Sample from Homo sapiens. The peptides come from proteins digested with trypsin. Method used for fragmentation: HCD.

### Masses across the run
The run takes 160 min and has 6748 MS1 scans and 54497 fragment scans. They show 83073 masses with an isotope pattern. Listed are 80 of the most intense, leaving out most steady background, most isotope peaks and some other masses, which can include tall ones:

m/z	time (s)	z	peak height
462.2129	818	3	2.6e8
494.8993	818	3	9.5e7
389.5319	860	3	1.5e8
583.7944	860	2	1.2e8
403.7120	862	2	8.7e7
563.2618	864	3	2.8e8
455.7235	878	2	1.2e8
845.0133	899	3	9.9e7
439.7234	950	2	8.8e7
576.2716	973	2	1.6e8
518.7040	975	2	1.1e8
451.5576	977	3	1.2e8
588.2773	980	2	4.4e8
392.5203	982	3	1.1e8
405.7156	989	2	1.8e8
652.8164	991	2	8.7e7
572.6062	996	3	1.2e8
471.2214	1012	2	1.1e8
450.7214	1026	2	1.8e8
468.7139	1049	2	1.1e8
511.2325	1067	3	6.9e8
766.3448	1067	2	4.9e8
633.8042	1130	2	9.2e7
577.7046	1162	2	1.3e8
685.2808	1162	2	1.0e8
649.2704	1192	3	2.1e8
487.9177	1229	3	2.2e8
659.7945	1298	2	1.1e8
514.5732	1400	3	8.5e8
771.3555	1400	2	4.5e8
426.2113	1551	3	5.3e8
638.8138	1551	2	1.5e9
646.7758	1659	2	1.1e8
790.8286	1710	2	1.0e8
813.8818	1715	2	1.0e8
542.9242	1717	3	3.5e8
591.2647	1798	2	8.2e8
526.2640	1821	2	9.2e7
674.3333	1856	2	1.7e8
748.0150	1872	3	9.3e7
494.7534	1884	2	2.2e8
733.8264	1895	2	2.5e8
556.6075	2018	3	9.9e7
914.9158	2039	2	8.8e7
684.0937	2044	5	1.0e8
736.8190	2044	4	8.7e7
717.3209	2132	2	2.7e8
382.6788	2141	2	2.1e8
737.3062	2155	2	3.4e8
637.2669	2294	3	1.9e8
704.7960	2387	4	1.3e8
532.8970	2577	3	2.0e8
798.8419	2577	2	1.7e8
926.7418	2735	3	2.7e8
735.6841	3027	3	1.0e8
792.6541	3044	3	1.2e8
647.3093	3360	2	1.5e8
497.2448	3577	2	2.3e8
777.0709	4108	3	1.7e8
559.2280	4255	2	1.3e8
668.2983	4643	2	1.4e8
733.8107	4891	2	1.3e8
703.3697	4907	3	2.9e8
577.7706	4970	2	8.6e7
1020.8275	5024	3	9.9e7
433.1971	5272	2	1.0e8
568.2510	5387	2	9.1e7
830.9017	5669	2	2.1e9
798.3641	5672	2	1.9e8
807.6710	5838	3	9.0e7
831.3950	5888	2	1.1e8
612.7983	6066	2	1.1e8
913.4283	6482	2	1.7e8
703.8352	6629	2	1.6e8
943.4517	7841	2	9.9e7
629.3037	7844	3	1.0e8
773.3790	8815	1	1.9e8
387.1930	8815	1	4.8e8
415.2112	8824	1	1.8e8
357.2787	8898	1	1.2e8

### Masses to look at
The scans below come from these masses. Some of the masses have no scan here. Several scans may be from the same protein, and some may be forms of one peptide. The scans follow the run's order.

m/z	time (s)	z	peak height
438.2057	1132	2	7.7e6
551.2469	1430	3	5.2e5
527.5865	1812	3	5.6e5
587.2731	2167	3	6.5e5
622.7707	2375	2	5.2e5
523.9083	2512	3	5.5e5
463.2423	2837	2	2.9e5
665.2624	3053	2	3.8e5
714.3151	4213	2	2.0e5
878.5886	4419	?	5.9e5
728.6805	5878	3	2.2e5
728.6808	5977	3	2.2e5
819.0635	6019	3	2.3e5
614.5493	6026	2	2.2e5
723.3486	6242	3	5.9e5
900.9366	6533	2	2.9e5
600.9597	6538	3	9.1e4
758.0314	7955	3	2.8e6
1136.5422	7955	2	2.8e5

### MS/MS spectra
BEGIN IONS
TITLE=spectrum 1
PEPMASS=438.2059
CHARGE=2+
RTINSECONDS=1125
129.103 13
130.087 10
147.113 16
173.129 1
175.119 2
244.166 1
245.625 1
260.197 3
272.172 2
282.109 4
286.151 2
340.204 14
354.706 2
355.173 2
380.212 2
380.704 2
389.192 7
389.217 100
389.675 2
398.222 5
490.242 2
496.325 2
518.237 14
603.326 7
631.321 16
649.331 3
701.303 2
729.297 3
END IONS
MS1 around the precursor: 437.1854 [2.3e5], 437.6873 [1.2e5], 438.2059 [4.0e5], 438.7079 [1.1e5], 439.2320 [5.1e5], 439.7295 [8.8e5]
Leading candidate: S(ph)PDHVLK - high
Matched peaks: {"389.22": "p-98^2", "631.32": "b6-98", "147.11": "y1", "518.24": "b5-98", "129.10": "y1-18", "130.09": "y1-17", "282.11": "b3-98", "260.20": "y2", "729.30": "b6", "496.33": "y4", "701.30": "a6", "354.71": "y6^2"}

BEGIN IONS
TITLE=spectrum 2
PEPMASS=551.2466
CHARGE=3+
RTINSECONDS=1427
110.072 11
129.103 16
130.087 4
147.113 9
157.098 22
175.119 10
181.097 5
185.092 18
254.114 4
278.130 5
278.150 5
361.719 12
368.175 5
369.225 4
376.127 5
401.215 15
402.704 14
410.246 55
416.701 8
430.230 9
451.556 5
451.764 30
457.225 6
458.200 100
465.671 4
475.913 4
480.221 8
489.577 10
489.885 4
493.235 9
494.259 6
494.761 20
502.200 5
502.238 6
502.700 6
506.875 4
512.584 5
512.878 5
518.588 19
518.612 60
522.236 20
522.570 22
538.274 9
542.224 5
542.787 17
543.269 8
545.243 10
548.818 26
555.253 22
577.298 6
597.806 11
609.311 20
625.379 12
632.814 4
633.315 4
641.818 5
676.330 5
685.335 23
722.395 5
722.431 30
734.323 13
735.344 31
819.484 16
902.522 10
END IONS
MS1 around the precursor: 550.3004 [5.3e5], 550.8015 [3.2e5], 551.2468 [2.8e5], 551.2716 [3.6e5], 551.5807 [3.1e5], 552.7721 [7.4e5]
Leading candidate: SPSES(ph)PQHIAHPER - high
Matched peaks: {"685.34": "y12-98^2", "157.10": "a2", "522.57": "y13^3 iso1", "609.31": "y5", "522.24": "y13^3", "518.59": "p-98^3", "185.09": "b2", "542.79": "y9^2", "401.22": "y3", "734.32": "y12^2", "110.07": "Imm-H", "175.12": "y1", "545.24": "p-18^3", "538.27": "y4", "430.23": "y7^2", "577.30": "y10-98^2", "494.26": "y8^2", "722.40": "y6", "641.82": "y11-98^2", "254.11": "b3-18", "465.67": "b8^2", "489.89": "y12^3"}

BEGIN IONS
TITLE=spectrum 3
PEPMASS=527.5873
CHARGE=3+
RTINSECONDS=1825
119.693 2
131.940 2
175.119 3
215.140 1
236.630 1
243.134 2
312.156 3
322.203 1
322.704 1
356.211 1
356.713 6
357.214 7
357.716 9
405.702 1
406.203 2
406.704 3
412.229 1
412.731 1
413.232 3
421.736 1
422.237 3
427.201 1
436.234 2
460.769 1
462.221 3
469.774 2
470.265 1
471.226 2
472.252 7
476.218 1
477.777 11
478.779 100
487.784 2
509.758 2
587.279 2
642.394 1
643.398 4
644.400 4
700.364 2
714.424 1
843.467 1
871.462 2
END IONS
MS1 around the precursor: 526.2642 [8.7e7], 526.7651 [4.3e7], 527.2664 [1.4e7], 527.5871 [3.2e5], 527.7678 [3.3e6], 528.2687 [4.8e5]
Leading candidate: RKSQDS(ph)VLDPAER - medium / RKS(ph)QDSVLDPAER - very low
Matched peaks, taking the likeliest candidate: {"472.25": "y4", "175.12": "y1", "700.36": "y6", "587.28": "y5", "236.63": "y4^2"}

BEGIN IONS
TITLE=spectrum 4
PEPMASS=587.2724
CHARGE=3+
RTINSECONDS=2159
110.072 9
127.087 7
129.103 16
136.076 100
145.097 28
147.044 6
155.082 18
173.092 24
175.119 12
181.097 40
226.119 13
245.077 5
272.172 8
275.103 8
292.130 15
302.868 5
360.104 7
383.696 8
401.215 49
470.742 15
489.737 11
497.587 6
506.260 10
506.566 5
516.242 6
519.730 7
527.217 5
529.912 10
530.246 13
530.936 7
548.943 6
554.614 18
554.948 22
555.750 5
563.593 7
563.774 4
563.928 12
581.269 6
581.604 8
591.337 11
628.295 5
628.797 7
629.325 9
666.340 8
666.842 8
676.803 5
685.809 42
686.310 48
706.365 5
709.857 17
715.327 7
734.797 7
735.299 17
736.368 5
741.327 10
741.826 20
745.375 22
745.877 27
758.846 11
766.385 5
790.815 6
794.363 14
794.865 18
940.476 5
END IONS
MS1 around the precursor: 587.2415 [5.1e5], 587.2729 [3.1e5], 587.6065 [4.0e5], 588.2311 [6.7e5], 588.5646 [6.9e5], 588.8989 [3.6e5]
Leading candidate: ATASGKVS(ph)PDHLDPER - high
Matched peaks: {"401.22": "y3", "145.10": "a2", "745.88": "y14-98^2 iso1", "173.09": "b2", "554.95": "p-98^3 iso1", "745.38": "y14-98^2", "155.08": "b2-18", "794.87": "y14^2 iso1", "554.61": "p-98^3", "709.86": "y13-98^2", "794.36": "y14^2", "530.25": "y14^3 iso1", "226.12": "b3-18", "563.93": "y15^3 iso1", "175.12": "y1", "489.74": "y8^2", "758.85": "y13^2", "529.91": "y14^3", "629.33": "y5", "110.07": "Imm-H", "383.70": "y6^2", "666.84": "y12-98^2 iso1", "666.34": "y12-98^2", "581.60": "p-18^3 iso1", "563.59": "y15^3", "715.33": "y12^2", "516.24": "y4", "581.27": "p-18^3", "766.39": "y6"}

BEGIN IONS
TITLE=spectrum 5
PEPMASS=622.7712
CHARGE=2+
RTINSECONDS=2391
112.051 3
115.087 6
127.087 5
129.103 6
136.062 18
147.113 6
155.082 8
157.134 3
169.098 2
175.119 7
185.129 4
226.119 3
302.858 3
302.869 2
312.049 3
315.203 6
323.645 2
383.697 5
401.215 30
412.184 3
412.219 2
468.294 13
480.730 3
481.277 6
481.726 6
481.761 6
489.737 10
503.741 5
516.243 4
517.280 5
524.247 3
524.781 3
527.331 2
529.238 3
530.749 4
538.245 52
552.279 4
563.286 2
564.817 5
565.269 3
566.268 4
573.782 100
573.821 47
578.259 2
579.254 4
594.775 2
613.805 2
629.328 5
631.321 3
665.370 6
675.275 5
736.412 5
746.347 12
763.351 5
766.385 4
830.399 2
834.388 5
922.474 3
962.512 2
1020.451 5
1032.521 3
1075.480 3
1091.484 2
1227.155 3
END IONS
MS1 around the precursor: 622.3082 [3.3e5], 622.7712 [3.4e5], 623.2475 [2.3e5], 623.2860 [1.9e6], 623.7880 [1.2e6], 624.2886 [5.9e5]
Relative to scan 4, this peptide measures about 515.27 Da lighter. The peaks in common include scan 4's y1, y3, y4, y5, y6, y6^2 and y8^2.
Leading candidate: VS(ph)PDHLDPER - high
Matched peaks: {"573.78": "p-98^2", "401.22": "y3", "746.35": "b7-98", "489.74": "y8^2", "175.12": "y1", "383.70": "y6^2", "629.33": "y5", "516.24": "y4", "766.39": "y6", "480.73": "y8-18^2", "524.25": "y9-98^2", "631.32": "b6-98", "169.10": "b2-98", "578.26": "int(PDHLD)"}

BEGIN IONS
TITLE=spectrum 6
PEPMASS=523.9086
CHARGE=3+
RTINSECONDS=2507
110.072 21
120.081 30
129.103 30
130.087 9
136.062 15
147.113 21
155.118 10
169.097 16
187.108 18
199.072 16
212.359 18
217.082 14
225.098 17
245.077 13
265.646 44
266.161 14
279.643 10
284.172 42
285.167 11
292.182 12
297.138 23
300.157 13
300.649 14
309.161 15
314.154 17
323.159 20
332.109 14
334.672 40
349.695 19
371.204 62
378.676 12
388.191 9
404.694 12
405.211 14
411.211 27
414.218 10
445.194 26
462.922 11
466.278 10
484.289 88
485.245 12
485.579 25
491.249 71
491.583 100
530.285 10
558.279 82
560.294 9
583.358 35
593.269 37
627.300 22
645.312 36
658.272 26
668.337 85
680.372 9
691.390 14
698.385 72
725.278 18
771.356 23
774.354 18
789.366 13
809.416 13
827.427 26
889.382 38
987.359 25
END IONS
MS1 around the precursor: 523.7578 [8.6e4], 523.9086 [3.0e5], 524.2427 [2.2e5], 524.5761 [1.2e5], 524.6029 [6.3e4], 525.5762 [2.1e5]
Leading candidate: RQGS(ph)FSEDVISHK - high
Matched peaks: {"491.58": "p-98^3 iso1", "484.29": "y4", "558.28": "b5-98", "698.39": "y6", "491.25": "p-98^3", "371.20": "y3", "284.17": "y2", "889.38": "b8-98", "645.31": "b6-98", "583.36": "y5", "129.10": "y1-18", "120.08": "Imm-F", "411.21": "b4-98", "827.43": "y7", "445.19": "b8-98^2", "987.36": "b8", "147.11": "y1", "110.07": "Imm-H", "323.16": "b6-98^2", "349.70": "y6^2", "774.35": "b7-98", "725.28": "b6-18", "225.10": "int(SH)", "199.07": "int(SE-18)", "266.16": "y2-18", "332.11": "int(SED)", "405.21": "y7-18^2", "217.08": "int(SE)", "245.08": "int(ED)", "809.42": "y7-18", "292.18": "y5^2", "285.17": "b2", "466.28": "y4-18", "414.22": "y7^2", "279.64": "b5-98^2", "680.37": "y6-18", "130.09": "y1-17"}

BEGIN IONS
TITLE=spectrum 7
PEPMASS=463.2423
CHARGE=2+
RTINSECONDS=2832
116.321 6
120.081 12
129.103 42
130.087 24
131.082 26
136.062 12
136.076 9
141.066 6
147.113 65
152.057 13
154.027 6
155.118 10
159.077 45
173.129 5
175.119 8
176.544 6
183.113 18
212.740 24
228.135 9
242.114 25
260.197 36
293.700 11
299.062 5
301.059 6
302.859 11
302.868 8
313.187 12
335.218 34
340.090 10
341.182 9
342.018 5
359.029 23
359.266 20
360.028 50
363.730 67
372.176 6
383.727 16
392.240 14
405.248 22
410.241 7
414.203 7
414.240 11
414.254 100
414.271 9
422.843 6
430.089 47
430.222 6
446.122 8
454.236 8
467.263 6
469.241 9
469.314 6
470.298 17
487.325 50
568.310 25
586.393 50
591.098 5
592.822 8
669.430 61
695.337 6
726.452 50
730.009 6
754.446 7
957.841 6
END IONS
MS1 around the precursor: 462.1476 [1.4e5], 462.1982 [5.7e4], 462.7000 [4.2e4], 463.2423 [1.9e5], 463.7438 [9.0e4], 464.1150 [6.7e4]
Leading candidate: TGT(ph)VQVLK - high
Matched peaks: {"414.25": "p-98^2", "363.73": "y7-98^2", "147.11": "y1", "669.43": "y6-98", "487.33": "y4", "726.45": "y7-98", "586.39": "y5", "159.08": "b2", "129.10": "y1-18", "260.20": "y2", "335.22": "y6-98^2", "131.08": "a2", "242.11": "b3-98", "568.31": "b6-98", "130.09": "y1-17", "359.27": "y3", "470.30": "y4-17", "293.70": "y5^2", "340.09": "b3", "228.14": "int(VQ)", "341.18": "b4-98", "469.24": "b5-98", "454.24": "p-18^2", "141.07": "b2-18", "469.31": "y4-18"}

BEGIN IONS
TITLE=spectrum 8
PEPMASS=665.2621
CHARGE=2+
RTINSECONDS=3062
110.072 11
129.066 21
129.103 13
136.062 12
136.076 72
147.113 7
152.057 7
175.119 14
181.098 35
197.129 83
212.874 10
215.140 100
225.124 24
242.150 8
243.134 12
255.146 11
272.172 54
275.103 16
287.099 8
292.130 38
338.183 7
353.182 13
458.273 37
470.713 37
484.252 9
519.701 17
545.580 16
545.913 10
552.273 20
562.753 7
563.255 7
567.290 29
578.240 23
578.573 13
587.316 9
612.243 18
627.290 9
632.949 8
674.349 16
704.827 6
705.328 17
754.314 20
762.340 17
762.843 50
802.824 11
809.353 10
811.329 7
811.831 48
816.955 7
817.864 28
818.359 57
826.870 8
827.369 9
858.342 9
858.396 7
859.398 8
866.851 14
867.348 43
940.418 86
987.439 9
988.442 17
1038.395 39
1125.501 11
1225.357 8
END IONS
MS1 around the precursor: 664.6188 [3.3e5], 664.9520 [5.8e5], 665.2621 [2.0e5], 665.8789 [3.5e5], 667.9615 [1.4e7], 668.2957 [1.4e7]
Leading candidate: YQPSEYGS(ph)YR - medium / YQPS(ph)EYGSYR - very low
Matched peaks, taking the likeliest candidate: {"940.42": "y8-98", "136.08": "Imm-Y", "1038.40": "y8", "292.13": "b2", "470.71": "y8-98^2", "519.70": "y8^2", "275.10": "b2-17", "175.12": "y1", "627.29": "y5-98", "338.18": "y2"}

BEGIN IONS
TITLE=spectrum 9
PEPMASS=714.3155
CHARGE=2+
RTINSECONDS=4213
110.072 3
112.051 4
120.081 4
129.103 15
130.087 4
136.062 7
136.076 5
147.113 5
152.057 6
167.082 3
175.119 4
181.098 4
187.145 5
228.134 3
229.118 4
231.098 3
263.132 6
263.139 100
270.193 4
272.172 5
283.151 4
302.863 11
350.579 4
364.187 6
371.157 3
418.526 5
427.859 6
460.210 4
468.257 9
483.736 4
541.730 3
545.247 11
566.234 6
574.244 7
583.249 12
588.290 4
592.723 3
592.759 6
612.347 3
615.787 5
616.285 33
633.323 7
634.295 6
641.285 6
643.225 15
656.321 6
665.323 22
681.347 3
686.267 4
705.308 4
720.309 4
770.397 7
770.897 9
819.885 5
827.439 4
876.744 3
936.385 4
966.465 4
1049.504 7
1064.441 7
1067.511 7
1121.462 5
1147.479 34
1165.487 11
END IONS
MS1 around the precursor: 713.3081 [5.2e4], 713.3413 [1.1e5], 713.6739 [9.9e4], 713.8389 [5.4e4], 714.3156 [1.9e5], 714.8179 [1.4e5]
Leading candidate: LRES(ph)PGSEQTPF - high
Matched peaks: {"263.14": "y2", "1147.48": "b10-18", "665.32": "p-98^2", "583.25": "b10^2", "1165.49": "b10", "468.26": "b4-98", "1064.44": "b9", "574.24": "b10-18^2", "1067.51": "b10-98", "364.19": "y3", "566.23": "b4", "120.08": "Imm-F", "936.39": "b8", "705.31": "p-18^2", "483.74": "b9-98^2", "270.19": "b2", "966.47": "b9-98", "720.31": "b6", "371.16": "int(PGSE)"}

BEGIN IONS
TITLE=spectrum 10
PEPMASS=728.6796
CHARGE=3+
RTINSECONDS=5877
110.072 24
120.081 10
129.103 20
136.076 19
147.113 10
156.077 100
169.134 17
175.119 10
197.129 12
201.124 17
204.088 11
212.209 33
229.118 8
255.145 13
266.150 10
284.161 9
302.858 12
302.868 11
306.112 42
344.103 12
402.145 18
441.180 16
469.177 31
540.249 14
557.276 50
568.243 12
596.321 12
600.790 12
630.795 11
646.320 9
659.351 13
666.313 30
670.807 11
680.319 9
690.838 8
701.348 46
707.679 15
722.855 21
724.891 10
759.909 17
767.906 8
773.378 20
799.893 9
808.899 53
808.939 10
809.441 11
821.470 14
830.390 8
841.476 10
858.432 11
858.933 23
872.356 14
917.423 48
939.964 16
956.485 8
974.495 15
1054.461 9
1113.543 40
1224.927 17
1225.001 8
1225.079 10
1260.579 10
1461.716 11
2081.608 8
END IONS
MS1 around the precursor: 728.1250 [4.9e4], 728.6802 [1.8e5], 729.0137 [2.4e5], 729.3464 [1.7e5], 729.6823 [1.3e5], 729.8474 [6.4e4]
Leading candidate: TGM(ox)YVATLAGSQS(ph)PKPLMVH - fairly high / TGM(ox)YVATLAGS(ph)QSPKPLMVH - very low
Matched peaks, taking the likeliest candidate: {"156.08": "y1", "808.90": "y15^2", "306.11": "b3", "469.18": "b4", "666.31": "y12^2", "110.07": "Imm-H", "858.93": "y16^2 iso1", "722.86": "y13^2", "773.38": "y14^2", "136.08": "Imm-Y", "759.91": "y15-98^2", "939.96": "y17^2", "441.18": "a4", "821.47": "y7", "540.25": "a5", "255.15": "y2", "596.32": "y5", "568.24": "b5", "858.43": "y16^2", "809.44": "y16-98^2", "630.80": "y11^2", "1260.58": "y11", "799.89": "y15-18^2"}

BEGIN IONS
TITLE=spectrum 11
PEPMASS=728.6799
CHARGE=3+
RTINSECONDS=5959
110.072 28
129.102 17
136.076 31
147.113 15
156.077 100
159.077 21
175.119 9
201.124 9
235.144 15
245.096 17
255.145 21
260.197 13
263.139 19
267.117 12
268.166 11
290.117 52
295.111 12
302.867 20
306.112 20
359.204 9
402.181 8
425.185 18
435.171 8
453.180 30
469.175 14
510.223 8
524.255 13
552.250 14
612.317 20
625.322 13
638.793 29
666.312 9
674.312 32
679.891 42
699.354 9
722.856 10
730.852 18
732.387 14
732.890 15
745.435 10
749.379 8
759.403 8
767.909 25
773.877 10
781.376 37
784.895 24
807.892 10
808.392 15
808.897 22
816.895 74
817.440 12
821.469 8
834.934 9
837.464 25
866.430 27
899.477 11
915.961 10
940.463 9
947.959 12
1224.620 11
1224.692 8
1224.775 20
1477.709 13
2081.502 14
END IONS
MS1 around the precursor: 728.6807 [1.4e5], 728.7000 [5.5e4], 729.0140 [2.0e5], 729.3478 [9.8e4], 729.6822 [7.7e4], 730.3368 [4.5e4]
Leading candidate: TGMYVATLAGSQS(ph)PKPLM(ox)VH - fairly high / TGMYVATLAGS(ph)QSPKPLM(ox)VH - very low
Matched peaks, taking the likeliest candidate: {"156.08": "y1", "816.90": "y15^2", "290.12": "b3", "781.38": "y14^2", "674.31": "y12^2", "136.08": "Imm-Y", "453.18": "b4", "638.79": "y11^2", "110.07": "Imm-H", "866.43": "y16^2", "837.46": "y7", "767.91": "y15-98^2", "784.90": "y15-64^2", "808.90": "y15-18^2 iso2", "159.08": "b2", "255.15": "y2", "612.32": "y5", "263.14": "int(YV)", "730.85": "y13^2", "425.19": "a4", "732.89": "y14-98^2 iso1", "235.14": "int(YV-28)", "808.39": "y15-18^2 iso1", "732.39": "y14-98^2", "552.25": "b5", "524.26": "a5", "625.32": "y12-98^2", "267.12": "int(MY-28)", "947.96": "y17^2", "817.44": "y16-98^2", "295.11": "int(MY)", "915.96": "y17-64^2", "807.89": "y15-18^2", "940.46": "y8-64", "435.17": "b4-18", "402.18": "y3", "749.38": "y14-64^2"}

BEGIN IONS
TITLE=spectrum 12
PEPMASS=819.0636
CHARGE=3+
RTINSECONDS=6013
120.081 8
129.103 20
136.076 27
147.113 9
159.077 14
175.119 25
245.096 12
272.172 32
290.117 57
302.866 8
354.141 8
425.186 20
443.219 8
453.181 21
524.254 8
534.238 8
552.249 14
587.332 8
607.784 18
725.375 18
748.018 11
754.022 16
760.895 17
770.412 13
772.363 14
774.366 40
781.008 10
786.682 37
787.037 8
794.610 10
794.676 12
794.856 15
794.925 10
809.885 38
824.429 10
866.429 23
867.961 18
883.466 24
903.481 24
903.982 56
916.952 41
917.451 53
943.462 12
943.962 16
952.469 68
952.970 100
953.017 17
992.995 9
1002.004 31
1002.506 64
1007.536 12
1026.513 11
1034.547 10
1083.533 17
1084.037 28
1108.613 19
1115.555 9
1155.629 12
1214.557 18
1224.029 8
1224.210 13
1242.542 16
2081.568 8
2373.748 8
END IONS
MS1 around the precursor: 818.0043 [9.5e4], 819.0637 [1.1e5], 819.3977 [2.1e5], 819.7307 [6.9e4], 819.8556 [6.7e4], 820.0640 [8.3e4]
Relative to scan 11, this peptide measures about 271.15 Da heavier. Recurring here: that scan's b2, b3, b4 and b5. Moved by the same mass, divided by the ion's charge: scan 11's y5 to 883.47 (y7 here), y7 to 1108.61 (y9 here), y11^2 to 774.37 (y13^2 here), y12^2 to 809.89 (y14^2 here), y13^2 to 866.43 (y15^2 here).
Leading candidate: TGMYVATLAGSQS(ph)PKPLMVHMR - fairly high / TGMYVATLAGS(ph)QSPKPLMVHMR - very low
Matched peaks, taking the likeliest candidate: {"952.97": "y17^2 iso1", "952.47": "y17^2", "1002.51": "y18^2 iso1", "290.12": "b3", "917.45": "y16^2 iso1", "916.95": "y16^2", "774.37": "y13^2", "809.89": "y14^2", "1002.00": "y18^2", "1084.04": "y19^2 iso1", "136.08": "Imm-Y", "175.12": "y1", "903.48": "y17-98^2", "883.47": "y7", "866.43": "y15^2", "453.18": "b4", "425.19": "a4", "1108.61": "y9", "867.96": "y16-98^2", "725.38": "y13-98^2", "760.90": "y14-98^2", "1083.53": "y19^2", "953.02": "y18-98^2", "943.96": "y17-17^2", "552.25": "b5", "159.08": "b2", "943.46": "y17-18^2", "1034.55": "y19-98^2", "993.00": "y18-18^2", "443.22": "y3", "524.25": "a5", "534.24": "b5-18"}

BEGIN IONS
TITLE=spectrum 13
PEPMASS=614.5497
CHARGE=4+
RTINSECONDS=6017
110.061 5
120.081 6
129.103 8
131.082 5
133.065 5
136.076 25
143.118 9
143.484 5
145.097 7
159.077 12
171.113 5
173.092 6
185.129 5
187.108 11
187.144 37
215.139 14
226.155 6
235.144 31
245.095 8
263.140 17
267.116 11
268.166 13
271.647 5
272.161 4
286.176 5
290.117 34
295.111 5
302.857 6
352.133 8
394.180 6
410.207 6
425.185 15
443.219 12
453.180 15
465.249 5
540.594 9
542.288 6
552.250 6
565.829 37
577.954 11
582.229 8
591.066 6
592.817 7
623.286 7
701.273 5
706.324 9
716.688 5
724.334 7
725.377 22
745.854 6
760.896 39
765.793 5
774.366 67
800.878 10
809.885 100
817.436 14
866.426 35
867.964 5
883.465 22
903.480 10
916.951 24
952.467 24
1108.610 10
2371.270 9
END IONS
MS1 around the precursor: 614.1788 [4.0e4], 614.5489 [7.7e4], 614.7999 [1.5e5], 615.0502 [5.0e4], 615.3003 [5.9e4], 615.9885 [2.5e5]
The same neutral mass as scan 12, in a different charge state and at about the same time. The peaks in common include scan 12's y3, y7, y9, y13^2, y14^2, y15^2, y16^2 and y17^2.
Leading candidate: TGMYVATLAGSQS(ph)PKPLMVHMR - fairly high / TGMYVATLAGS(ph)QSPKPLMVHMR - very low
Matched peaks, taking the likeliest candidate: {"809.89": "y14^2", "774.37": "y13^2", "760.90": "y14-98^2", "187.14": "int(TL-28)", "866.43": "y15^2", "290.12": "b3", "235.14": "int(YV-28)", "136.08": "Imm-Y", "952.47": "y17^2", "916.95": "y16^2", "883.47": "y7", "725.38": "y13-98^2", "263.14": "int(YV)", "425.19": "a4", "453.18": "b4", "215.14": "int(TL)", "817.44": "y15-98^2", "268.17": "int(ATL-18)", "443.22": "y3", "159.08": "b2", "267.12": "int(MY-28)", "577.95": "y15^3", "800.88": "y14-18^2", "1108.61": "y9", "903.48": "y17-98^2", "706.32": "b7-18", "143.12": "int(VA-28)", "352.13": "int(GMY)", "724.33": "b7", "145.10": "int(AT-28)", "623.29": "b6", "394.18": "int(MYV)", "745.85": "y12^2", "173.09": "int(AT)", "542.29": "y4", "552.25": "b5", "226.16": "int(PK)", "286.18": "int(ATL)", "171.11": "int(VA)", "185.13": "int(LA)", "131.08": "a2", "295.11": "int(MY)", "867.96": "y16-98^2", "271.65": "y4^2", "272.16": "int(VAT)"}

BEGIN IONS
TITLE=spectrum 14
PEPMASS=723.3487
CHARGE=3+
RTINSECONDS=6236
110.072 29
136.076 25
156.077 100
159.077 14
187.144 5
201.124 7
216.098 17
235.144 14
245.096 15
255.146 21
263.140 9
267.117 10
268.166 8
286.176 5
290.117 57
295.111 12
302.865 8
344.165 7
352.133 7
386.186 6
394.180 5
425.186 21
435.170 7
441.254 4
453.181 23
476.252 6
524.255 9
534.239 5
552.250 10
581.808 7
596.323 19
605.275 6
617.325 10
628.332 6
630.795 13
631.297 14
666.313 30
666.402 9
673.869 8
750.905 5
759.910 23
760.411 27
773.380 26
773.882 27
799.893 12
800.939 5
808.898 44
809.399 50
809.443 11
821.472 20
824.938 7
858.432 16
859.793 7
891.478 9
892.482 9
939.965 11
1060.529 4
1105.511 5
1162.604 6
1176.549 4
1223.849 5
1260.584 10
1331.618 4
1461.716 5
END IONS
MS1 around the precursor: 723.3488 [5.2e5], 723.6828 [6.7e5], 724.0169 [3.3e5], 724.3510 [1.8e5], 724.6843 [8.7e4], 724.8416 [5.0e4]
Compared with scan 10, the neutral mass is about 15.99 Da lighter. The peaks in common include that scan's y7, y11, y11^2, y12^2, y14^2, y15^2, y16^2 and y17^2. Shifted by that mass: scan 10's b3 to 290.12, b4 to 453.18, b5 to 552.25.
Leading candidate: TGMYVATLAGSQS(ph)PKPLMVH - fairly high / TGMYVATLAGS(ph)QSPKPLMVH - very low
Matched peaks, taking the likeliest candidate: {"156.08": "y1", "290.12": "b3", "809.40": "y15^2 iso1", "808.90": "y15^2", "666.31": "y12^2", "110.07": "Imm-H", "773.88": "y14^2 iso1", "760.41": "y15-98^2 iso1", "773.38": "y14^2", "136.08": "Imm-Y", "453.18": "b4", "759.91": "y15-98^2", "255.15": "y2", "425.19": "a4", "821.47": "y7", "596.32": "y5", "216.10": "int(SQ)", "858.43": "y16^2", "631.30": "y11^2 iso1", "159.08": "b2", "235.14": "int(YV-28)", "630.80": "y11^2", "799.89": "y15-18^2", "295.11": "int(MY)", "809.44": "y16-98^2", "939.97": "y17^2", "552.25": "b5", "267.12": "int(MY-28)", "1260.58": "y11", "617.33": "y12-98^2", "263.14": "int(YV)", "524.26": "a5", "666.40": "int(PKPLMV)", "268.17": "int(ATL-18)", "673.87": "y13-98^2", "581.81": "y11-98^2", "352.13": "int(GMY)", "435.17": "b4-18", "1162.60": "y11-98", "605.28": "b6-18", "386.19": "y3", "286.18": "int(ATL)", "534.24": "b5-18", "394.18": "int(MYV)", "1331.62": "y12", "441.25": "int(PLMV)"}

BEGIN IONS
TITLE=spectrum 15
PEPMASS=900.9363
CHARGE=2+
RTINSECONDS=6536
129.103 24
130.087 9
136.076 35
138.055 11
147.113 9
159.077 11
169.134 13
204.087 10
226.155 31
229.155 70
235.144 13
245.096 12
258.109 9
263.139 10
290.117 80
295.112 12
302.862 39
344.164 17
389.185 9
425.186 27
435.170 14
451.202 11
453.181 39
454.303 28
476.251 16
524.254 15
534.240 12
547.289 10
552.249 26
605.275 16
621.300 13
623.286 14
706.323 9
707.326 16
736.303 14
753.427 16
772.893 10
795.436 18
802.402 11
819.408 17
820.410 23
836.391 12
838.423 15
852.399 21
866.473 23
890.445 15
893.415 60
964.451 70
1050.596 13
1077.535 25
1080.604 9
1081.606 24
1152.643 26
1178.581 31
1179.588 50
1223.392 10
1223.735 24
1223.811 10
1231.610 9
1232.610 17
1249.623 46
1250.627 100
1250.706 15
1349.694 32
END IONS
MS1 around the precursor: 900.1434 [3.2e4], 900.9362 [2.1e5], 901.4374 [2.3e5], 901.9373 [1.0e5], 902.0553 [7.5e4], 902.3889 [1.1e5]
Compared with scan 14, this peptide measures about 367.17 Da lighter. The peaks in common include that scan's b2, b3, b4 and b5. Shifted by that mass: that scan's y5 to 229.16 (y2 here), y7 to 454.30 (y4 here), y11 to 893.42 (y8 here), y12 to 964.45 (y9 here).
Leading candidate: TGMYVATLAGSQS(ph)PKPL - high
Matched peaks: {"290.12": "b3", "964.45": "y9", "229.16": "y2", "893.42": "y8", "1249.62": "y12", "453.18": "b4", "136.08": "Imm-Y", "226.16": "int(PK)", "1178.58": "y11", "454.30": "y4", "425.19": "a4", "552.25": "b5", "1077.54": "y10", "866.47": "y9-98", "795.44": "y8-98", "819.41": "b8-18", "605.28": "b6-18", "524.25": "a5", "1250.71": "y13-98", "890.45": "b9-18", "435.17": "b4-18", "623.29": "b6", "621.30": "y5", "235.14": "int(YV-28)", "836.39": "y7", "534.24": "b5-18", "295.11": "int(MY)", "159.08": "b2", "451.20": "int(GMYV)", "263.14": "int(YV)", "706.32": "b7-18", "1231.61": "y12-18", "1080.60": "y11-98"}

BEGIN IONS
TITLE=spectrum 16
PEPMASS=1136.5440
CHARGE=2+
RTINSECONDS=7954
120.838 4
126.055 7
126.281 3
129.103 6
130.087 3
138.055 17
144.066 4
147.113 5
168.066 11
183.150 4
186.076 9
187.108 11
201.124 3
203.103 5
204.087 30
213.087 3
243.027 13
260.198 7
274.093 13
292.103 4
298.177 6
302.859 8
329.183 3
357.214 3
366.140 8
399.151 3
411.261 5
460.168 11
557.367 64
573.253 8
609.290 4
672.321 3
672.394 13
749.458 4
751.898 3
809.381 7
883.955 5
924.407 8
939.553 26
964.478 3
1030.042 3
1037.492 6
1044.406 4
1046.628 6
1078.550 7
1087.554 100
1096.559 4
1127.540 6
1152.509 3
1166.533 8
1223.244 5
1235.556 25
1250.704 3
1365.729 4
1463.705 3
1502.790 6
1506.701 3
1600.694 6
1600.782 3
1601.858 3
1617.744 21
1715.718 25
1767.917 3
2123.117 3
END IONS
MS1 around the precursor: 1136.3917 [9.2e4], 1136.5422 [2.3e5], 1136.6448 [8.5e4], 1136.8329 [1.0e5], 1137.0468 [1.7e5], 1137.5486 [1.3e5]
Leading candidate: DTQDIVHDLES(ph)PGIDPSIIK - high
Matched peaks: {"1087.55": "p-98^2", "557.37": "y5", "939.55": "y9", "1715.72": "b15", "1235.56": "b11-98", "1617.74": "b15-98", "672.39": "y6", "460.17": "b4", "1166.53": "b10", "573.25": "b5", "924.41": "b8", "260.20": "y2", "809.38": "b7", "1037.49": "b9", "1127.54": "p-18^2", "1502.79": "y14-98", "1600.69": "b14", "298.18": "int(PSI)", "129.10": "y1-18", "147.11": "y1", "411.26": "int(PSII)", "1365.73": "y13-98", "609.29": "y11-18^2", "1463.71": "y13", "1030.04": "y19-98^2", "130.09": "y1-17", "964.48": "y17^2", "1250.70": "y12-98", "213.09": "int(DP)", "201.12": "int(SI)", "672.32": "b6", "1601.86": "y15-98", "751.90": "y14-98^2"}

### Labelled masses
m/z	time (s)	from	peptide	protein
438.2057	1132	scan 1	S(ph)PDHVLK	MACF1
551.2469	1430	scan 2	SPSES(ph)PQHIAHPER	ZFYVE26
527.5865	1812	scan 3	RKSQDS(ph)VLDPAER (site uncertain)	MACF1
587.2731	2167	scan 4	ATASGKVS(ph)PDHLDPER	ZFYVE26
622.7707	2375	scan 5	VS(ph)PDHLDPER	ZFYVE26
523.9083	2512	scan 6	RQGS(ph)FSEDVISHK	MACF1
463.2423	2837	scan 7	TGT(ph)VQVLK	MACF1
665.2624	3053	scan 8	YQPSEYGS(ph)YR (site uncertain)	SLC6A7
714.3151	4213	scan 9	LRES(ph)PGSEQTPF	MACF1
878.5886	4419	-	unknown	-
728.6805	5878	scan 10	TGM(ox)YVATLAGSQS(ph)PKPLMVH (site uncertain)	SLC6A7
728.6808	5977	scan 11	TGMYVATLAGSQS(ph)PKPLM(ox)VH (site uncertain)	SLC6A7
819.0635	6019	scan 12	TGMYVATLAGSQS(ph)PKPLMVHMR (site uncertain)	SLC6A7
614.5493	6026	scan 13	TGMYVATLAGSQS(ph)PKPLMVHMR (site uncertain)	SLC6A7
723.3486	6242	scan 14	TGMYVATLAGSQS(ph)PKPLMVH (site uncertain)	SLC6A7
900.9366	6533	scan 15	TGMYVATLAGSQS(ph)PKPL	SLC6A7
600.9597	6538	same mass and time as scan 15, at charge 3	TGMYVATLAGSQS(ph)PKPL	SLC6A7
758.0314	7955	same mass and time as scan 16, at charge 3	DTQDIVHDLES(ph)PGIDPSIIK	MACF1
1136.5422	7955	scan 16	DTQDIVHDLES(ph)PGIDPSIIK	MACF1

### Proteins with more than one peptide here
- Scans 1, 3, 6, 7, 9 and 16: 6 peptides of Microtubule-actin cross-linking factor 1, isoforms 1/2/3/4/5 (MACF1, Q9UPN3). These scans cover residues 55-67, 862-868, 3328-3339, 3924-3936, 6022-6041 and 6715-6722 of its 7388 residues.
- Scans 2, 4 and 5: 3 peptides of Zinc finger FYVE domain-containing protein 26 (ZFYVE26, Q68DK2). These scans cover residues 290-305 and 615-628 of its 2539 residues.
- Scans 8, 10, 11, 12, 13, 14 and 15: 4 peptides of Sodium-dependent proline transporter (SLC6A7, Q99884). These scans cover residues 521-530 and 588-609 of its 636 residues.